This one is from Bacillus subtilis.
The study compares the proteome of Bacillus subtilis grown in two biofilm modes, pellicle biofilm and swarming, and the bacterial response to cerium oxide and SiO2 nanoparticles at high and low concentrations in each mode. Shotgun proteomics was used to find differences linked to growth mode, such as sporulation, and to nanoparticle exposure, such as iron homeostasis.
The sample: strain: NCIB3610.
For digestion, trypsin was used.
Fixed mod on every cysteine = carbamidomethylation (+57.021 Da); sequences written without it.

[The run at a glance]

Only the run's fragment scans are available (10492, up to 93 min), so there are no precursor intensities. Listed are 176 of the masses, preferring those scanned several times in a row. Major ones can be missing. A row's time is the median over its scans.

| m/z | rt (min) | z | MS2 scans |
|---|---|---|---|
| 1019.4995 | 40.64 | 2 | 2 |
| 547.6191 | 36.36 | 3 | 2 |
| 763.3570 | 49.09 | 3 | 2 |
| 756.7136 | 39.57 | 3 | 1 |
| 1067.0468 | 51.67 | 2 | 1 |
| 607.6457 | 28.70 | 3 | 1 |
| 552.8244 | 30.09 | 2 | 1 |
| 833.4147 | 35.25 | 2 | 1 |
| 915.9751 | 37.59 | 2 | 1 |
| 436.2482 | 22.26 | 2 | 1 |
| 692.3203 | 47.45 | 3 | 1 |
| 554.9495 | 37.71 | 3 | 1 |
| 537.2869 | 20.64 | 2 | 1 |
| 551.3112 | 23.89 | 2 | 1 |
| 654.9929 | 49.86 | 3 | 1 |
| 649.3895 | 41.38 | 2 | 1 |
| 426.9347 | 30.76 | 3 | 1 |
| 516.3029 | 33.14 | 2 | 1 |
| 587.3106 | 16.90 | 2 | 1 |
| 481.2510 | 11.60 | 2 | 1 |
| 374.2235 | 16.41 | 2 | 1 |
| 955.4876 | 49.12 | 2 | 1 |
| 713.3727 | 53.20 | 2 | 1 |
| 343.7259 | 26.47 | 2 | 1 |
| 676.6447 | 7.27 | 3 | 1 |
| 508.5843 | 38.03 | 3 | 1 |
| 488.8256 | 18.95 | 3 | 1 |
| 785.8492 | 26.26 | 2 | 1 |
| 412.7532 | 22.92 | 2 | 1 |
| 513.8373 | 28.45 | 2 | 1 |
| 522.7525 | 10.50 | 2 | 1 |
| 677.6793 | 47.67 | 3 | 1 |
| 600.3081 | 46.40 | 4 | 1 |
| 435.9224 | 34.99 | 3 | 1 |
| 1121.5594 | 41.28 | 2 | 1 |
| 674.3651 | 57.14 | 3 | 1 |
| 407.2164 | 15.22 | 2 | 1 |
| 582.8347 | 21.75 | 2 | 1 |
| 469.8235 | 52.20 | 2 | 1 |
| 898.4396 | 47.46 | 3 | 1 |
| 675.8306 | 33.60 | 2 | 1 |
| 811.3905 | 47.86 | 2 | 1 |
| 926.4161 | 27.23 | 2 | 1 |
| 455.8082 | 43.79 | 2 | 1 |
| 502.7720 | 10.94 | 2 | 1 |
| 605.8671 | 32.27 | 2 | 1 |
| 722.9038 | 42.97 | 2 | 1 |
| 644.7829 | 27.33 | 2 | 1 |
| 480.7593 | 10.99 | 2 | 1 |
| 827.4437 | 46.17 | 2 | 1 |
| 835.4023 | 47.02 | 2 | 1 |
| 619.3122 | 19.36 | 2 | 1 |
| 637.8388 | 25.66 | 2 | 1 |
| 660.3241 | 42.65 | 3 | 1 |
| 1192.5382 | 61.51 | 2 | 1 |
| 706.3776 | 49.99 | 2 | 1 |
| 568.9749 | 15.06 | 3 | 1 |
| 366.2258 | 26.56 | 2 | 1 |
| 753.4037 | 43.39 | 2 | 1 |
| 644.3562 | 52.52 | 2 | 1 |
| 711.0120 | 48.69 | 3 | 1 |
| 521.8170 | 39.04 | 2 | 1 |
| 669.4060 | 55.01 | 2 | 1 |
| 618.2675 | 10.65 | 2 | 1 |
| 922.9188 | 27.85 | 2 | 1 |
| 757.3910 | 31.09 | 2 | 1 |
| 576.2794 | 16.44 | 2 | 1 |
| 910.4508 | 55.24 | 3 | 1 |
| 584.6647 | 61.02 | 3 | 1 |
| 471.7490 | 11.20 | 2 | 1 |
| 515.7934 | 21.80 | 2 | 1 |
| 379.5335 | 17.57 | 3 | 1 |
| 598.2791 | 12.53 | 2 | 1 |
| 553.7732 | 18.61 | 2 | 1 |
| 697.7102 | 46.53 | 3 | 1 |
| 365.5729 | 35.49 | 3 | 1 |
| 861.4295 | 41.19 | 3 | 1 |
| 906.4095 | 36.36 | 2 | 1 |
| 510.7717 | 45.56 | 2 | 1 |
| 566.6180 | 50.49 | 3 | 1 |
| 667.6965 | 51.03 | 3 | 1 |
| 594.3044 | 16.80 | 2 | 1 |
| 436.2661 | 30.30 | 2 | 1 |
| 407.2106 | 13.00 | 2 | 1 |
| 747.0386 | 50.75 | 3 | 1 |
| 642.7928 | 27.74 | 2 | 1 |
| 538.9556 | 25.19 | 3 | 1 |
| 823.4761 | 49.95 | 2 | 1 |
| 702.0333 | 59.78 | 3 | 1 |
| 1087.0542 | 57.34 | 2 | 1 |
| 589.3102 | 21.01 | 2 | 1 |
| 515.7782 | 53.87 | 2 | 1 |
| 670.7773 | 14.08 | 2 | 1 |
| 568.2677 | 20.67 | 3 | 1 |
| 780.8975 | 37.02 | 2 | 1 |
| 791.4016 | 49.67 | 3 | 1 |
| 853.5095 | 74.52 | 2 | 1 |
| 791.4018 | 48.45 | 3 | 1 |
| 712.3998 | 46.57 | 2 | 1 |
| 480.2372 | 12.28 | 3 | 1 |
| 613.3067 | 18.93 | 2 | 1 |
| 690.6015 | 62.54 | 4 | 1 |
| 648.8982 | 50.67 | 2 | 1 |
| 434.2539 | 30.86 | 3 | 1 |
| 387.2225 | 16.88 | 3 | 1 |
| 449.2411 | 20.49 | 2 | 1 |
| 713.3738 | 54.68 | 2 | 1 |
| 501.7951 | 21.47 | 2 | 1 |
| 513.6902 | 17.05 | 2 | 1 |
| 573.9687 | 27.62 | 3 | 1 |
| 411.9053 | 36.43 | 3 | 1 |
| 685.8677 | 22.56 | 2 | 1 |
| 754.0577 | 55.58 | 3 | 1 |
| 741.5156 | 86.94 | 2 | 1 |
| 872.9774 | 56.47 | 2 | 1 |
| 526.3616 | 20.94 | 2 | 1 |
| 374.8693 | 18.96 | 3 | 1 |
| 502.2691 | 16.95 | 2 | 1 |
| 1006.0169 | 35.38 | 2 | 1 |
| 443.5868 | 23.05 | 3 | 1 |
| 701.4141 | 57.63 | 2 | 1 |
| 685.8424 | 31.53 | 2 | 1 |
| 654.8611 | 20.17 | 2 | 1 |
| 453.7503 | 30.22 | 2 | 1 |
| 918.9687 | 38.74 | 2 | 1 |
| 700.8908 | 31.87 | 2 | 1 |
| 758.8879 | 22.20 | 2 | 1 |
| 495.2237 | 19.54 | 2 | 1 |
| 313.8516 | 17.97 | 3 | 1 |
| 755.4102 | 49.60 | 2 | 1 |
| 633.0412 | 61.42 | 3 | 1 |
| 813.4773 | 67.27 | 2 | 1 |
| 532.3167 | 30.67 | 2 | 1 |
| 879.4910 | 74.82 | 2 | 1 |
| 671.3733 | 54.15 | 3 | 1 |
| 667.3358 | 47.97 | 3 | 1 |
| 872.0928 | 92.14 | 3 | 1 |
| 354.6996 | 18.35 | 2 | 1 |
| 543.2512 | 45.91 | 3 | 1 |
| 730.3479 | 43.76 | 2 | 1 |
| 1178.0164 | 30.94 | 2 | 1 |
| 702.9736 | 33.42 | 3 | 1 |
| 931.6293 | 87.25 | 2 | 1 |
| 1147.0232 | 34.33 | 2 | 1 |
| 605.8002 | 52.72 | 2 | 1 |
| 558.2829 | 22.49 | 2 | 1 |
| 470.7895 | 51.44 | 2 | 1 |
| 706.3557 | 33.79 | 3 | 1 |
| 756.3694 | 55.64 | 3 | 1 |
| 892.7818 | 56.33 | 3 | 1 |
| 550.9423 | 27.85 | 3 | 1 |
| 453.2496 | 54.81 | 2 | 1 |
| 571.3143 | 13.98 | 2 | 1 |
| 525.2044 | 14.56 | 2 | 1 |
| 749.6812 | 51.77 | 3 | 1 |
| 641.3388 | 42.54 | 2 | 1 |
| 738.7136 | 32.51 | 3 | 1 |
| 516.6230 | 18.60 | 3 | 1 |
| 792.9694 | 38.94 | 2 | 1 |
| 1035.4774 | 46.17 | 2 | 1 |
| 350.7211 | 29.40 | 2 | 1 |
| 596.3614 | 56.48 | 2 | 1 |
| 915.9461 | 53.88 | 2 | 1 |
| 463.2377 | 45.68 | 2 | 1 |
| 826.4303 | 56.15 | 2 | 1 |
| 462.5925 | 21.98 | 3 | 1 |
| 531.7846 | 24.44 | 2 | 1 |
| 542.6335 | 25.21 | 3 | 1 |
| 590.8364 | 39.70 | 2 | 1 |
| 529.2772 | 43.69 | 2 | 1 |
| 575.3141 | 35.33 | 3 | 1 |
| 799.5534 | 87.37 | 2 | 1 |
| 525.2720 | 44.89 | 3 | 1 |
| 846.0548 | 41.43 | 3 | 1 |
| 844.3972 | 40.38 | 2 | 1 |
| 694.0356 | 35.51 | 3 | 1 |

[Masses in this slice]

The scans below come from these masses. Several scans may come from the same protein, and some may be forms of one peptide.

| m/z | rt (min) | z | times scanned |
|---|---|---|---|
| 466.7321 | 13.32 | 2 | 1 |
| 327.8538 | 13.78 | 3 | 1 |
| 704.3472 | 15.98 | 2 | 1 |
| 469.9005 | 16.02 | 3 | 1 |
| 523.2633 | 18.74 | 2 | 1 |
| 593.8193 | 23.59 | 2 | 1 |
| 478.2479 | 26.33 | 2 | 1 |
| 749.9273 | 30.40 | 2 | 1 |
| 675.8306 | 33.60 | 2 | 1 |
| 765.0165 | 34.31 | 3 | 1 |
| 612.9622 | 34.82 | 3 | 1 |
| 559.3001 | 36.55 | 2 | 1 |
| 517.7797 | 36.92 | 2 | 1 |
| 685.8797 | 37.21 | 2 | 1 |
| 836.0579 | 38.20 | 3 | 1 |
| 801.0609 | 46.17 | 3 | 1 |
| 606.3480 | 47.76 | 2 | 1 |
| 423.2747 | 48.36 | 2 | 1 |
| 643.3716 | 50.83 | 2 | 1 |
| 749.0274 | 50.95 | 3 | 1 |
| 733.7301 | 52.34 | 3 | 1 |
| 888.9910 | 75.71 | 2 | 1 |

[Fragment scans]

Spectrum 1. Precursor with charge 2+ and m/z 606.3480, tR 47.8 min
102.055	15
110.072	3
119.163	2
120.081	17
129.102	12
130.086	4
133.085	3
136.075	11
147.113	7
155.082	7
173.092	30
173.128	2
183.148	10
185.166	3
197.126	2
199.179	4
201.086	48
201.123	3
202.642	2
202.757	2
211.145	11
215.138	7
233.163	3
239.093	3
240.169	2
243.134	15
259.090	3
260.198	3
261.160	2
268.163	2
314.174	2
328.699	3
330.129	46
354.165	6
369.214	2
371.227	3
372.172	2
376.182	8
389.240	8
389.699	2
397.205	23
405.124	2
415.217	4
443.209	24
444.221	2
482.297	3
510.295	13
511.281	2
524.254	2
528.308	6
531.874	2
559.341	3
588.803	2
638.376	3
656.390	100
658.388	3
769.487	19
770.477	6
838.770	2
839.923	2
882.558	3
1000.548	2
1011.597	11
Peptide: AEELIPGIELK
How sure: 0.99
Alternatives: n/a
Fragment assignments: 147.113 (y1), 260.198 (y2), 389.240 (y3), 559.341 (y5), 656.390 (y6), 328.699 (y6++), 769.487 (y7), 882.558 (y8), 1011.597 (y9), 201.086 (b2), 330.129 (b3), 443.209 (b4), 129.102 (y1-H2O), 130.086 (y1-NH3), 371.227 (y3-H2O), 638.376 (y6-H2O), 173.092 (a2), 415.217 (a4), 155.082 (int PG), 183.148 (int IP-CO), 211.145 (int IP), 215.138 (int EL-CO), 243.134 (int EL), 259.090 (int EE), 268.163 (int IPG), 354.165 (int EEL-H2O), 372.172 (int EEL), 397.205 (int PGIE), 102.055 (E immonium)

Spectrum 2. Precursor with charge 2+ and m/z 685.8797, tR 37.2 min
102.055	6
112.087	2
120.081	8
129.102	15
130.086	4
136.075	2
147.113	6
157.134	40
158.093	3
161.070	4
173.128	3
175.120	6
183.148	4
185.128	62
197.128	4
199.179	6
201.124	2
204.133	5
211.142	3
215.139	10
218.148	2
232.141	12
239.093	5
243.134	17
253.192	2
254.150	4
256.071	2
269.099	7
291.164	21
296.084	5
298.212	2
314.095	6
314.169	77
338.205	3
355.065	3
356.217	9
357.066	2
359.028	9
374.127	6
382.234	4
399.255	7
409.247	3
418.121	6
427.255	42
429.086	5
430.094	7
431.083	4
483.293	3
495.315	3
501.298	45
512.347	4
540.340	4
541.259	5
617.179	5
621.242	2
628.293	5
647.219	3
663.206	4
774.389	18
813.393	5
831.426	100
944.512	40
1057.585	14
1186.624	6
Peptide: ALELIGSGEPISGK
How sure: 0.99
Alternatives: n/a
Fragment assignments: 147.113 (y1), 204.133 (y2), 291.164 (y3), 501.298 (y5), 774.389 (y8), 831.426 (y9), 944.512 (y10), 1057.585 (y11), 1186.624 (y12), 185.128 (b2), 314.169 (b3), 427.255 (b4), 540.340 (b5), 129.102 (y1-H2O), 130.086 (y1-NH3), 483.293 (y5-H2O), 409.247 (b4-H2O), 157.134 (a2), 399.255 (a4), 173.128 (int IS-CO), 183.148 (int PI-CO), 201.124 (int IS), 211.142 (int PI), 215.139 (int LE-CO), 243.134 (int LE), 338.205 (int LEL-H2O), 356.217 (int LEL), 102.055 (E immonium)

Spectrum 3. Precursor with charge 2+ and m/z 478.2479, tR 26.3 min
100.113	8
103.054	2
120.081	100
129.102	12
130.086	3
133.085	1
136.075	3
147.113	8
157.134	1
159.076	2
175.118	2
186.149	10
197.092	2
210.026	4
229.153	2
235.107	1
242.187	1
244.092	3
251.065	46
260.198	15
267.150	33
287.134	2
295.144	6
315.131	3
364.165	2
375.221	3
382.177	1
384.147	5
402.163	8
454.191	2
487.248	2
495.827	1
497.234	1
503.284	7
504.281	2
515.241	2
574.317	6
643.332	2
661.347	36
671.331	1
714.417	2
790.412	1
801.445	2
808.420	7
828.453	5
Peptide: FFSAGADIK
How sure: 0.99
Alternatives: n/a
Fragment assignments: 147.113 (y1), 260.198 (y2), 375.221 (y3), 503.284 (y5), 574.317 (y6), 661.347 (y7), 808.420 (y8), 295.144 (b2), 382.177 (b3), 129.102 (y1-H2O), 130.086 (y1-NH3), 242.187 (y2-H2O), 643.332 (y7-H2O), 790.412 (y8-H2O), 364.165 (b3-H2O), 267.150 (a2), 159.076 (int SA), 235.107 (int FS), 244.092 (int GAD), 287.134 (int SAGA), 315.131 (int AGAD), 120.081 (F immonium)

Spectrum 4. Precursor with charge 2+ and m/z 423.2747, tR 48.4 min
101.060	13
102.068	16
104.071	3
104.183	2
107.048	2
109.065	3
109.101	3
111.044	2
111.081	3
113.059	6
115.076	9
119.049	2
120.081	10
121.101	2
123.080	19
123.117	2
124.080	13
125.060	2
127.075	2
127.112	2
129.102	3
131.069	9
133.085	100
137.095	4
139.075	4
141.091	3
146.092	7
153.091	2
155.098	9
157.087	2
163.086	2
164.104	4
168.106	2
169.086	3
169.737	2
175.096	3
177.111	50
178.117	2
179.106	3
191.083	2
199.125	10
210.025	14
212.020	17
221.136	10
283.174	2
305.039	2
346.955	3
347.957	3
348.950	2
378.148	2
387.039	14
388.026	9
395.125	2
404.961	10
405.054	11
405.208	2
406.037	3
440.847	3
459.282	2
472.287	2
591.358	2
Peptide: unassigned

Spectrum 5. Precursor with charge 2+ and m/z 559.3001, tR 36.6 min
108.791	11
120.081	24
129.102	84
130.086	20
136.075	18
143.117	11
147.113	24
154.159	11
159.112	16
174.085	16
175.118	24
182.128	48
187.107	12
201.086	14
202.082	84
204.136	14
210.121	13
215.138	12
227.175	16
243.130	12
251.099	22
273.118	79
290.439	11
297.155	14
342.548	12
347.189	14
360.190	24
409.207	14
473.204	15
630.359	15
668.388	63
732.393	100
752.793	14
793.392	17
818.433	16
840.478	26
Peptide: NSAIPM[Oxidation]LDLK
How sure: 0.90
Alternatives: n/a
Fragment assignments: 147.113 (y1), 732.393 (y6), 202.082 (b2), 273.118 (b3), 129.102 (y1-H2O), 130.086 (y1-NH3), 174.085 (a2), 473.204 (int PM[Oxidation]LD)

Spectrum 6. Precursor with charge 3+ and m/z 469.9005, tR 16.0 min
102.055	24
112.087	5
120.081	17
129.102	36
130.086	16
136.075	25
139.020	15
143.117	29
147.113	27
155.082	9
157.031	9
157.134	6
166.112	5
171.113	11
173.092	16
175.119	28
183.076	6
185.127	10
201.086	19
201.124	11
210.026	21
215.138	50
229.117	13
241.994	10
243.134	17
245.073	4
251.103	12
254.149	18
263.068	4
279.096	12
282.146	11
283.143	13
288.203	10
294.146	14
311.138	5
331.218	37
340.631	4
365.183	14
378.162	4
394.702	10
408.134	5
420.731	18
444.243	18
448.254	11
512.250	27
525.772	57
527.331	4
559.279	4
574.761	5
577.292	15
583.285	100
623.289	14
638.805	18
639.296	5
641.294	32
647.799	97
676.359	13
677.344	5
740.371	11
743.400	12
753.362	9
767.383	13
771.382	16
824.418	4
Peptide: IEDYVVENDRR
How sure: 0.99
Alternatives: n/a
Fragment assignments: 175.119 (y1), 331.218 (y2), 166.112 (y2++), 394.702 (y6++), 444.243 (y7++), 525.772 (y8++), 583.285 (y9++), 647.799 (y10++), 243.134 (b2), 771.382 (y6-NH3), 574.761 (y9-NH3++), 638.805 (y10-H2O++), 639.296 (y10-NH3++), 215.138 (a2), 201.124 (int VE-CO), 229.117 (int VE), 251.103 (int DY-CO), 279.096 (int DY), 378.162 (int DYV), 102.055 (E immonium), 112.087 (R-NH3 immonium), 136.075 (Y immonium)

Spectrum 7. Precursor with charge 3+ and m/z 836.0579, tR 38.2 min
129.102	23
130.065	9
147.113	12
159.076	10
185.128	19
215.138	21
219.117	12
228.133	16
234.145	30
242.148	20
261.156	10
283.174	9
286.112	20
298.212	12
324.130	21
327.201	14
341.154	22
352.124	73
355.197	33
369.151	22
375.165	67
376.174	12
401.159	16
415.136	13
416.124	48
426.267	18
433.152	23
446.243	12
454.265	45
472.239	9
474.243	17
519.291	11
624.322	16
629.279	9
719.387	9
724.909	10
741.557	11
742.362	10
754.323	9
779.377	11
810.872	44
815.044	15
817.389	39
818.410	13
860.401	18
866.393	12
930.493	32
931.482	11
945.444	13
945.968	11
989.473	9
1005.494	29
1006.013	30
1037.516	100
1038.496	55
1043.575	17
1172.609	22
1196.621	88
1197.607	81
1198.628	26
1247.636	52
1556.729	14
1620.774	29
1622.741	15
Peptide: GGNGM[Oxidation]PSGLVPADKLDDM[Oxidation]AEWVSK
How sure: 0.90
Alternatives: n/a
Fragment assignments: 147.113 (y1), 234.145 (y2), 519.291 (y4), 866.393 (y7), 1620.774 (y14), 810.872 (y14++), 860.401 (y15++), 1037.516 (y19++), 286.112 (b4), 433.152 (b5), 129.102 (y1-H2O), 369.151 (b5-CH4SO), 415.136 (b5-H2O), 416.124 (b5-NH3), 1622.741 (b17-H2O), 355.197 (int PSGL), 454.265 (int PSGLV), 472.239 (int DKLD)

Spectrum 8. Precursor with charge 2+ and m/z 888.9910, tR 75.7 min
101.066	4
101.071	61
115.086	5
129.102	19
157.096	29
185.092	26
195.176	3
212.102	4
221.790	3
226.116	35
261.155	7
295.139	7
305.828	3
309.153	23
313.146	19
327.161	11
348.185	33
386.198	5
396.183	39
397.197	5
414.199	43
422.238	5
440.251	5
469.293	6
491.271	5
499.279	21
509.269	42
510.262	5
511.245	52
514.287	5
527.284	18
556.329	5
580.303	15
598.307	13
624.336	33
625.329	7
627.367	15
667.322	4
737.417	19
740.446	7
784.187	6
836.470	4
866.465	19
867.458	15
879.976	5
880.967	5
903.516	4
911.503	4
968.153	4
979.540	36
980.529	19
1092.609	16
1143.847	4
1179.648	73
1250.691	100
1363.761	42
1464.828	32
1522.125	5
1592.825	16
Peptide: SPQTLASLLELLYSNK
How sure: 0.99
Alternatives: n/a
Fragment assignments: 261.155 (y2), 348.185 (y3), 511.245 (y4), 624.336 (y5), 737.417 (y6), 866.465 (y7), 979.540 (y8), 1092.609 (y9), 1179.648 (y10), 1250.691 (y11), 1363.761 (y12), 1464.828 (y13), 185.092 (b2), 313.146 (b3), 414.199 (b4), 527.284 (b5), 598.307 (b6), 911.503 (b9), 129.102 (y1-H2O), 836.470 (y15-H2O++), 295.139 (b3-H2O), 396.183 (b4-H2O), 509.269 (b5-H2O), 510.262 (b5-NH3), 580.303 (b6-H2O), 157.096 (a2), 879.976 (precursor-H2O++), 226.116 (int PQ), 440.251 (int PQTL), 101.071 (Q immonium)

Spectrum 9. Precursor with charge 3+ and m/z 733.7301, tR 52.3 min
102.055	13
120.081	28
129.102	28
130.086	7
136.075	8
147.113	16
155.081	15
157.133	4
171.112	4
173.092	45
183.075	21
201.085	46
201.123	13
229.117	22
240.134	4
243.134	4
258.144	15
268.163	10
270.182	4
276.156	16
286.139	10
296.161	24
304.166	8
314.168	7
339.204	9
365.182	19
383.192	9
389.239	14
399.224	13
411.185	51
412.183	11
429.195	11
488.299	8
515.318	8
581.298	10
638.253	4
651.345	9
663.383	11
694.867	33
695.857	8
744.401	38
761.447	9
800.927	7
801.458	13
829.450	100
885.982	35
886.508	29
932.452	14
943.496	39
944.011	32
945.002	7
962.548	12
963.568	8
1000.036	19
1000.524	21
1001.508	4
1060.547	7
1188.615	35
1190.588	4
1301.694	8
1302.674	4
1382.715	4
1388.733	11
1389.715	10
Peptide: EALDLGLVSIGAKDEAEVIEK
How sure: 0.99
Alternatives: n/a
Fragment assignments: 147.113 (y1), 276.156 (y2), 389.239 (y3), 488.299 (y4), 932.452 (y8), 1060.547 (y9), 1188.615 (y11), 1301.694 (y12), 651.345 (y12++), 1388.733 (y13), 694.867 (y13++), 744.401 (y14++), 829.450 (y16++), 885.982 (y17++), 943.496 (y18++), 1000.036 (y19++), 201.085 (b2), 314.168 (b3), 429.195 (b4), 129.102 (y1-H2O), 130.086 (y1-NH3), 258.144 (y2-H2O), 183.075 (b2-H2O), 296.161 (b3-H2O), 411.185 (b4-H2O), 581.298 (b6-H2O), 102.055 (a1), 173.092 (a2), 171.112 (int LG), 201.123 (int SI), 229.117 (int LD), 243.134 (int IE), 270.182 (int GLV), 286.139 (int DLG), 399.224 (int LDLG)

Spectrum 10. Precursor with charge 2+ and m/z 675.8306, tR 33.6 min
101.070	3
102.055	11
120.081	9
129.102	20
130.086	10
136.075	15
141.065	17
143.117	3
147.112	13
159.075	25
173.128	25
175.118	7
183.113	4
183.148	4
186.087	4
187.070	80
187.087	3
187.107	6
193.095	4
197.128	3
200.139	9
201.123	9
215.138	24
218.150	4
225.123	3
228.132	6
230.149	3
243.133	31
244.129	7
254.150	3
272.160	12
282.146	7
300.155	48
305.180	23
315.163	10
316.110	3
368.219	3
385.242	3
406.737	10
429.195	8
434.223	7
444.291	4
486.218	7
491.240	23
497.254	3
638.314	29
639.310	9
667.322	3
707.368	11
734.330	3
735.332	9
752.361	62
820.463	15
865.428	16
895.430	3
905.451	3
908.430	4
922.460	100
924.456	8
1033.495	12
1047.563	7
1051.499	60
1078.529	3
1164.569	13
Peptide: GELEGINFGESAK
How sure: 0.99
Alternatives: n/a
Fragment assignments: 147.112 (y1), 218.150 (y2), 305.180 (y3), 434.223 (y4), 491.240 (y5), 638.314 (y6), 752.361 (y7), 865.428 (y8), 922.460 (y9), 1051.499 (y10), 1164.569 (y11), 187.070 (b2), 300.155 (b3), 429.195 (b4), 486.218 (b5), 129.102 (y1-H2O), 130.086 (y1-NH3), 200.139 (y2-H2O), 201.123 (y2-NH3), 735.332 (y7-NH3), 1033.495 (y10-H2O), 282.146 (b3-H2O), 159.075 (a2), 272.160 (a3), 667.322 (precursor-NH3++), 215.138 (int EL-CO), 225.123 (int EL-H2O), 228.132 (int IN), 243.133 (int EL), 102.055 (E immonium), 120.081 (F immonium)

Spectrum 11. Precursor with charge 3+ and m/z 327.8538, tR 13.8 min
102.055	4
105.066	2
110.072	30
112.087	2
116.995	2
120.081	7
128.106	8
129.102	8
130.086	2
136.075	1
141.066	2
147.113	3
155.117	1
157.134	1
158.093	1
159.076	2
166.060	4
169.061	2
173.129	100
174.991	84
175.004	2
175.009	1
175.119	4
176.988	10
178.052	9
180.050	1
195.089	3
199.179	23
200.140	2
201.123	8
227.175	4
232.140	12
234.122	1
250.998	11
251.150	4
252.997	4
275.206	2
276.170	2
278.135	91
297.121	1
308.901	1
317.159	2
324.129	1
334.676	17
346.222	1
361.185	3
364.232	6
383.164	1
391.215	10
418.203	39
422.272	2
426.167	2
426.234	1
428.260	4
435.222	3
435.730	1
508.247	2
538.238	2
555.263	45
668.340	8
Peptide: SIIIHGEGR
How sure: 0.99
Alternatives: n/a
Fragment assignments: 175.119 (y1), 232.140 (y2), 361.185 (y3), 418.203 (y4), 555.263 (y5), 278.135 (y5++), 668.340 (y6), 334.676 (y6++), 391.215 (y7++), 201.123 (b2), 158.093 (y1-NH3), 538.238 (y5-NH3), 173.129 (a2), 195.089 (int HG), 199.179 (int II-CO), 227.175 (int II), 251.150 (int IH), 324.129 (int HGE), 364.232 (int IIH), 102.055 (E immonium), 110.072 (H immonium), 112.087 (R-NH3 immonium)

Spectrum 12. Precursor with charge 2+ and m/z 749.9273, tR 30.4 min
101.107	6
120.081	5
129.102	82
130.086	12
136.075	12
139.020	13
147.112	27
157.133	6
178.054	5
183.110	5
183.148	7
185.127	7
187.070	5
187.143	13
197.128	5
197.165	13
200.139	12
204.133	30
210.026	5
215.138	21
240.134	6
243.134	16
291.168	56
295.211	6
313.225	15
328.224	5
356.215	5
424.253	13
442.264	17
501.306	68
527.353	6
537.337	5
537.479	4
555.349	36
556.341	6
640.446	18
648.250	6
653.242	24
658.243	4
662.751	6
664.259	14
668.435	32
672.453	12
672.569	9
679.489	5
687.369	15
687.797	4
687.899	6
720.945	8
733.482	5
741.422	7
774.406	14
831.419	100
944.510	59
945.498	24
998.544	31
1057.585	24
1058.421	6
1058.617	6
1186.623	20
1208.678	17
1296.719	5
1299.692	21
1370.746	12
Relative to scan 2, the neutral mass is about 128.10 Da heavier. The peaks in common include that scan's y2, y3, y5, y8, y9, y10, y11 and y12. Moved by the same mass: that scan's b2 to 313.225 (b3 here), b3 to 442.264 (b4 here), b4 to 555.349 (b5 here), b5 to 668.435 (b6 here).
Peptide: KALELIGSGEPISGK
How sure: 0.99
Alternatives: n/a
Fragment assignments: 147.112 (y1), 204.133 (y2), 291.168 (y3), 501.306 (y5), 687.369 (y7), 774.406 (y8), 831.419 (y9), 944.510 (y10), 1057.585 (y11), 1186.623 (y12), 1299.692 (y13), 1370.746 (y14), 200.139 (b2), 313.225 (b3), 442.264 (b4), 555.349 (b5), 668.435 (b6), 998.544 (b10), 1208.678 (b12), 129.102 (y1-H2O), 130.086 (y1-NH3), 183.110 (b2-NH3), 295.211 (b3-H2O), 424.253 (b4-H2O), 537.337 (b5-H2O), 101.107 (a1), 527.353 (a5), 741.422 (precursor-NH3++), 157.133 (int AL-CO), 185.127 (int AL), 187.070 (int GE), 215.138 (int LE-CO), 243.134 (int LE), 356.215 (int LEL)

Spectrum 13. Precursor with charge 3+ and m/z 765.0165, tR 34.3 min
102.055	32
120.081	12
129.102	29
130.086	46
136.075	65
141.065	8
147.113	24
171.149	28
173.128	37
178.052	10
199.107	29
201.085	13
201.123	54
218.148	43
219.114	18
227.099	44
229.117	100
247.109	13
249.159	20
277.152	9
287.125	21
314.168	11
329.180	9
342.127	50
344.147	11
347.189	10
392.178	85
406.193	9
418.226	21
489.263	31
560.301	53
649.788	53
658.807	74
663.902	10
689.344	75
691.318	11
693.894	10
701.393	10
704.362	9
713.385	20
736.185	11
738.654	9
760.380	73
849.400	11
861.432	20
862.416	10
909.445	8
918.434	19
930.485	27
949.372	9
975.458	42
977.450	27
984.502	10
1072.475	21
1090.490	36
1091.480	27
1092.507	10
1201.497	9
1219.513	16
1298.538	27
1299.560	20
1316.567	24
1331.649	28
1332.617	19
Peptide: unknown

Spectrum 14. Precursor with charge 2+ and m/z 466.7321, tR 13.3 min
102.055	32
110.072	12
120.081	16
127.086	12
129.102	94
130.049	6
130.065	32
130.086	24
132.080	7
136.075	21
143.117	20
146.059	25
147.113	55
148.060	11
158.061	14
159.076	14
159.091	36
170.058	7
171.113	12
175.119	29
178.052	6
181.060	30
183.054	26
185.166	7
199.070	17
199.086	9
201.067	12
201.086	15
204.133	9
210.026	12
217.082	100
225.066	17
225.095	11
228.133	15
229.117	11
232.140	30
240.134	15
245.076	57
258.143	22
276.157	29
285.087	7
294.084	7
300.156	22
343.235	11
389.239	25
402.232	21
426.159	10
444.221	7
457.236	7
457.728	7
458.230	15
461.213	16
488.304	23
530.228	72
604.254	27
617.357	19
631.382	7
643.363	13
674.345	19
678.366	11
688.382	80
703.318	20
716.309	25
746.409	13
Against scan 9, the neutral mass is about 1266.72 Da lighter. The peaks in common include that scan's y1, y2, y3 and y4.
Peptide: DEAEVIEK
How sure: 0.99
Alternatives: n/a
Fragment assignments: 147.113 (y1), 276.157 (y2), 389.239 (y3), 488.304 (y4), 617.357 (y5), 688.382 (y6), 245.076 (b2), 129.102 (y1-H2O), 130.086 (y1-NH3), 258.143 (y2-H2O), 217.082 (a2), 457.728 (precursor-H2O++), 300.156 (int AEV), 102.055 (E immonium)

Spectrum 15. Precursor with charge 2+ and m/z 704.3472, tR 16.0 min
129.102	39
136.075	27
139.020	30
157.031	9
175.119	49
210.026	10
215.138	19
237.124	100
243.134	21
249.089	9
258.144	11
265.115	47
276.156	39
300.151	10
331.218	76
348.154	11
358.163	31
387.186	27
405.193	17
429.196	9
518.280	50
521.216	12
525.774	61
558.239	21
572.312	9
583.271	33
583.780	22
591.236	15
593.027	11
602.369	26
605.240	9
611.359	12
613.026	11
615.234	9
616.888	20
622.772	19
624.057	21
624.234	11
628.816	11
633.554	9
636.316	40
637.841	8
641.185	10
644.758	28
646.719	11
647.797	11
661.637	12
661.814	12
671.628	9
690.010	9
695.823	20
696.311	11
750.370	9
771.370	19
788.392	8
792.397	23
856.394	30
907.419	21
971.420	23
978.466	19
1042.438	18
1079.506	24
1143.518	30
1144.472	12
The same neutral mass as scan 6, in a different charge state and at about the same time. Shared peaks include that scan's b2, y1, y2, y8++ and y10++.
Peptide: IEDYVVENDRR
How sure: 0.99
Alternatives: n/a
Fragment assignments: 175.119 (y1), 331.218 (y2), 788.392 (y6), 525.774 (y8++), 647.797 (y10++), 243.134 (b2), 358.163 (b3), 521.216 (b4), 771.370 (y6-NH3), 215.138 (a2), 695.823 (precursor-NH3++), 136.075 (Y immonium)

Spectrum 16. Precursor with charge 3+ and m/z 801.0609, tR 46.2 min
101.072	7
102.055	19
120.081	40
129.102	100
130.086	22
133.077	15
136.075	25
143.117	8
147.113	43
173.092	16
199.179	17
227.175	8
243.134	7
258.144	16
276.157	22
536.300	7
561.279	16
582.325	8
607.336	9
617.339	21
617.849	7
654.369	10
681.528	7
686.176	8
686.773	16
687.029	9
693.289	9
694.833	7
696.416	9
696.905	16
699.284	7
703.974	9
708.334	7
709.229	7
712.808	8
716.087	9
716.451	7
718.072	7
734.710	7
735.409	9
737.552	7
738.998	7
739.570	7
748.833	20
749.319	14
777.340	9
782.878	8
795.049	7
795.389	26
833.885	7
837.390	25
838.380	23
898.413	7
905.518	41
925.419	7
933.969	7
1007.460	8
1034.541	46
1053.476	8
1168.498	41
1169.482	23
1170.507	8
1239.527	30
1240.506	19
Peptide: RFGEAFESEDAKEGIQAFLEK
How sure: 0.99
Alternatives: n/a
Fragment assignments: 147.113 (y1), 276.157 (y2), 536.300 (y4), 607.336 (y5), 735.409 (y6), 905.518 (y8), 1034.541 (y9), 617.339 (y11++), 561.279 (b5), 708.334 (b6), 837.390 (b7), 1053.476 (b9), 1168.498 (b10), 1239.527 (b11), 748.833 (b13++), 777.340 (b14++), 833.885 (b15++), 129.102 (y1-H2O), 130.086 (y1-NH3), 258.144 (y2-H2O), 795.049 (precursor-H2O+++), 795.389 (precursor-NH3+++), 243.134 (int LE), 101.072 (Q immonium), 102.055 (E immonium), 120.081 (F immonium)

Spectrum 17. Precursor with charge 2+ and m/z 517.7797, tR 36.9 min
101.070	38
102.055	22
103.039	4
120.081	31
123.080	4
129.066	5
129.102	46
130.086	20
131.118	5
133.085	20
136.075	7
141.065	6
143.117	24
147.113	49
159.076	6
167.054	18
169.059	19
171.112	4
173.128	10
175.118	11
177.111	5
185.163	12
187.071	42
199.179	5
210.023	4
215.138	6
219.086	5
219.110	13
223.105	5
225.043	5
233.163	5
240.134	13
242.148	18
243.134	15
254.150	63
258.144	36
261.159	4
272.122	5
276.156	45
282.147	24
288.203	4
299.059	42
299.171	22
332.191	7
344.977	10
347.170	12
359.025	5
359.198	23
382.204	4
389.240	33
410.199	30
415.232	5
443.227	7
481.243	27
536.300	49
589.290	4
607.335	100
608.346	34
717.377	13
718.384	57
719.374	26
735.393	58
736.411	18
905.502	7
Against scan 16, this peptide measures about 1366.62 Da lighter. The peaks in common include that scan's y1, y2, y4, y5, y6 and y8.
Peptide: EGIQAFLEK
How sure: 0.99
Alternatives: n/a
Fragment assignments: 147.113 (y1), 276.156 (y2), 389.240 (y3), 536.300 (y4), 607.335 (y5), 735.393 (y6), 905.502 (y8), 187.071 (b2), 129.102 (y1-H2O), 130.086 (y1-NH3), 258.144 (y2-H2O), 717.377 (y6-H2O), 718.384 (y6-NH3), 359.198 (y6-H2O++), 169.059 (b2-H2O), 282.147 (b3-H2O), 410.199 (b4-H2O), 481.243 (b5-H2O), 102.055 (a1), 159.076 (a2), 143.117 (int GI-CO), 171.112 (int GI), 215.138 (int LE-CO), 219.110 (int AF), 233.163 (int FL-CO), 242.148 (int IQ), 243.134 (int LE), 261.159 (int FL), 299.171 (int GIQ), 347.170 (int QAF), 101.070 (Q immonium), 120.081 (F immonium)

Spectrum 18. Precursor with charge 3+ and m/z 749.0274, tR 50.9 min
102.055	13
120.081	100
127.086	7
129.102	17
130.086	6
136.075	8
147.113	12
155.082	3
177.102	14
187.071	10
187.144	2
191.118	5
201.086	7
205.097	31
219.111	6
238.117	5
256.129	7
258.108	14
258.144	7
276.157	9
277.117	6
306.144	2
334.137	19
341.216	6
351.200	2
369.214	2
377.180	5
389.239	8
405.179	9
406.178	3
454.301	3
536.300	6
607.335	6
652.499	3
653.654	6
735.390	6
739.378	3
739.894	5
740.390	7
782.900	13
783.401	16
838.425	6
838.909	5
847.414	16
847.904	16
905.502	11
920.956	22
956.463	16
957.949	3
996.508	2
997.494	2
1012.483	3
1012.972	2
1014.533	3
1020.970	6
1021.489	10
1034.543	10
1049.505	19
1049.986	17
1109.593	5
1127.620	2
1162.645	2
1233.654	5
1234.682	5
Relative to scan 16, the neutral mass is about 156.10 Da lighter. Shared peaks include scan 16's y1, y2, y4, y5, y8 and y9. Shifted by that mass: scan 16's b5 to 405.179 (b4 here).
Peptide: FGEAFESEDAKEGIQAFLEK
How sure: 0.99
Alternatives: n/a
Fragment assignments: 147.113 (y1), 276.157 (y2), 389.239 (y3), 536.300 (y4), 607.335 (y5), 735.390 (y6), 905.502 (y8), 1034.543 (y9), 1162.645 (y10), 739.378 (y13++), 782.900 (y14++), 847.414 (y15++), 920.956 (y16++), 956.463 (y17++), 1049.505 (y19++), 205.097 (b2), 334.137 (b3), 405.179 (b4), 1049.986 (b19++), 129.102 (y1-H2O), 130.086 (y1-NH3), 258.144 (y2-H2O), 838.425 (y15-H2O++), 838.909 (y15-NH3++), 1012.483 (y18-NH3++), 177.102 (a2), 306.144 (a3), 377.180 (a4), 187.071 (int GE), 191.118 (int AF-CO), 201.086 (int EA), 219.111 (int AF), 258.108 (int GEA), 277.117 (int FE), 102.055 (E immonium), 120.081 (F immonium), 783.401 (y14++ isotope)

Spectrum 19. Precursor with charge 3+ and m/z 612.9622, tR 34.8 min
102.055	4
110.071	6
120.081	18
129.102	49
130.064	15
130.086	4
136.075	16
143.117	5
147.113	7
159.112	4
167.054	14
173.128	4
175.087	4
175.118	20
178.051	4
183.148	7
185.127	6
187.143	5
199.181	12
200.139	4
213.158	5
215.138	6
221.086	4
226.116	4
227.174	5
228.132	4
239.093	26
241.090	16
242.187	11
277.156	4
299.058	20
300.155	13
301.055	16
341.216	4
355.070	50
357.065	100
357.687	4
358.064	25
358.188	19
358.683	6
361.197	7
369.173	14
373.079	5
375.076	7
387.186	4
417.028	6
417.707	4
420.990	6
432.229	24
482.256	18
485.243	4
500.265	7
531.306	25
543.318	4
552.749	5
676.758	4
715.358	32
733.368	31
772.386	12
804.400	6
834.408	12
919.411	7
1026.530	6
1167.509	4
Peptide: unknown

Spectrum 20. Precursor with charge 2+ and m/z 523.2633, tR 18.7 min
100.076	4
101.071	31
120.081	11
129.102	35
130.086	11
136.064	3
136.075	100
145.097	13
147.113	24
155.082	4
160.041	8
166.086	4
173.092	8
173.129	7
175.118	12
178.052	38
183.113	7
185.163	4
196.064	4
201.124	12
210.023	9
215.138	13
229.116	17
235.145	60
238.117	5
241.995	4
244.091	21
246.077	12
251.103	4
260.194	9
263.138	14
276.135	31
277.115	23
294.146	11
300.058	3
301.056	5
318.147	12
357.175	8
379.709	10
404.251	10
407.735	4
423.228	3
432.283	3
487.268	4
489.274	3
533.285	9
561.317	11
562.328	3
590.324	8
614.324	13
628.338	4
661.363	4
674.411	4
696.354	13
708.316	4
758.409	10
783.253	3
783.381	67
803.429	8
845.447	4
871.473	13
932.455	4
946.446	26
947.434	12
Peptide: VYSYEGSLK
How sure: 0.99
Alternatives: n/a
Fragment assignments: 147.113 (y1), 260.194 (y2), 404.251 (y4), 533.285 (y5), 696.354 (y6), 783.381 (y7), 946.446 (y8), 263.138 (b2), 129.102 (y1-H2O), 130.086 (y1-NH3), 235.145 (a2), 136.075 (Y immonium)

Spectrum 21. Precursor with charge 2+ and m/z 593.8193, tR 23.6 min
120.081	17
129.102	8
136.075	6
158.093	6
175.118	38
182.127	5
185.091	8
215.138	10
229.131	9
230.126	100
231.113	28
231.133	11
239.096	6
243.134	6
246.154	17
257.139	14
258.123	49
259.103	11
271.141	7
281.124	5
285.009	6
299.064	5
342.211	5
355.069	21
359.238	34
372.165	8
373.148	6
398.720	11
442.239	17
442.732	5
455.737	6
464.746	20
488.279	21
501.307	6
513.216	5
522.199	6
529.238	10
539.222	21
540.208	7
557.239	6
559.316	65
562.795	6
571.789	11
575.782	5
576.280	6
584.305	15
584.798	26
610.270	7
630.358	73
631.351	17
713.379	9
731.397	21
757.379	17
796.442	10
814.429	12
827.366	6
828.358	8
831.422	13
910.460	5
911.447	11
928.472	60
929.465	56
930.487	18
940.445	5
Peptide: ELIGSGEPISGK
How sure: 0.45
Alternatives: n/a
Fragment assignments: 501.307 (y5), 630.358 (y6), 831.422 (y9), 243.134 (b2), 129.102 (y1-H2O), 757.379 (y8-NH3), 215.138 (a2)

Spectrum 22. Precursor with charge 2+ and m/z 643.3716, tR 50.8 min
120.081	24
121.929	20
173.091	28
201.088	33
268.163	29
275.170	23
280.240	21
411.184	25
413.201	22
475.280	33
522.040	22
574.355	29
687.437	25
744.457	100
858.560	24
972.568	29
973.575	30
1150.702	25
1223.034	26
Peptide: EALDLGLVSIGAK
How sure: 0.99
Alternatives: n/a
Fragment assignments: 275.170 (y3), 475.280 (y5), 574.355 (y6), 687.437 (y7), 744.457 (y8), 972.568 (y10), 201.088 (b2), 411.184 (b4-H2O), 173.091 (a2), 973.575 (y10 isotope)

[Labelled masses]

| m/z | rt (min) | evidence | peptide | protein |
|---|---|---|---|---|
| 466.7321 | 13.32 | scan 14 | DEAEVIEK | fadB |
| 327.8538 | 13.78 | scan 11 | SIIIHGEGR | fadB |
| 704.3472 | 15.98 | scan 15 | IEDYVVENDRR | dapH |
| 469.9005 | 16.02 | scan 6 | IEDYVVENDRR | dapH |
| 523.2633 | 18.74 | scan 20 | VYSYEGSLK | fadB |
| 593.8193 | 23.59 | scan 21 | ELIGSGEPISGK (only a guess) | fadB, if the peptide is right |
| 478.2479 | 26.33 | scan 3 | FFSAGADIK | fadB |
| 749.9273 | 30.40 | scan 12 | KALELIGSGEPISGK | fadB |
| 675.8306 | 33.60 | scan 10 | GELEGINFGESAK | dapH |
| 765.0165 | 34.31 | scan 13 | not assigned | - |
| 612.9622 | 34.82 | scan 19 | not assigned | - |
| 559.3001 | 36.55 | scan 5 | NSAIPM[Oxidation]LDLK | dapH |
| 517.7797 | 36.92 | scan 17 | EGIQAFLEK | fadB |
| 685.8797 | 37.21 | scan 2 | ALELIGSGEPISGK | fadB |
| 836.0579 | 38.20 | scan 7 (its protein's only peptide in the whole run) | GGNGM[Oxidation]PSGLVPADKLDDM[Oxidation]AEWVSK | cccA (rests on one peptide) |
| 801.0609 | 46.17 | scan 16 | RFGEAFESEDAKEGIQAFLEK | fadB |
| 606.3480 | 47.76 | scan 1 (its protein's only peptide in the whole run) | AEELIPGIELK | ydiR (rests on one peptide) |
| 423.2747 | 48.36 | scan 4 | not assigned | - |
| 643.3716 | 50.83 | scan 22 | EALDLGLVSIGAK | fadB |
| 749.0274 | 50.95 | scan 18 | FGEAFESEDAKEGIQAFLEK | fadB |
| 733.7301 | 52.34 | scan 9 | EALDLGLVSIGAKDEAEVIEK | fadB |
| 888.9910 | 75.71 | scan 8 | SPQTLASLLELLYSNK | fadB |

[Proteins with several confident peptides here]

- Scans 2, 3, 8, 9, 11, 12, 14, 16, 17, 18, 20 and 22: 12 peptides of Probable enoyl-CoA hydratase (fadB, P94549). These scans cover residues 48-65, 154-189, 201-225 and 230-250 of its 258 residues. Scan 21 may belong here too.
- Scans 5, 6, 10 and 15: 3 peptides of 2,3,4,5-tetrahydropyridine-2,6-dicarboxylate N-acetyltransferase (dapH, O34981). These scans cover residues 28-40 and 68-88 of its 236 residues.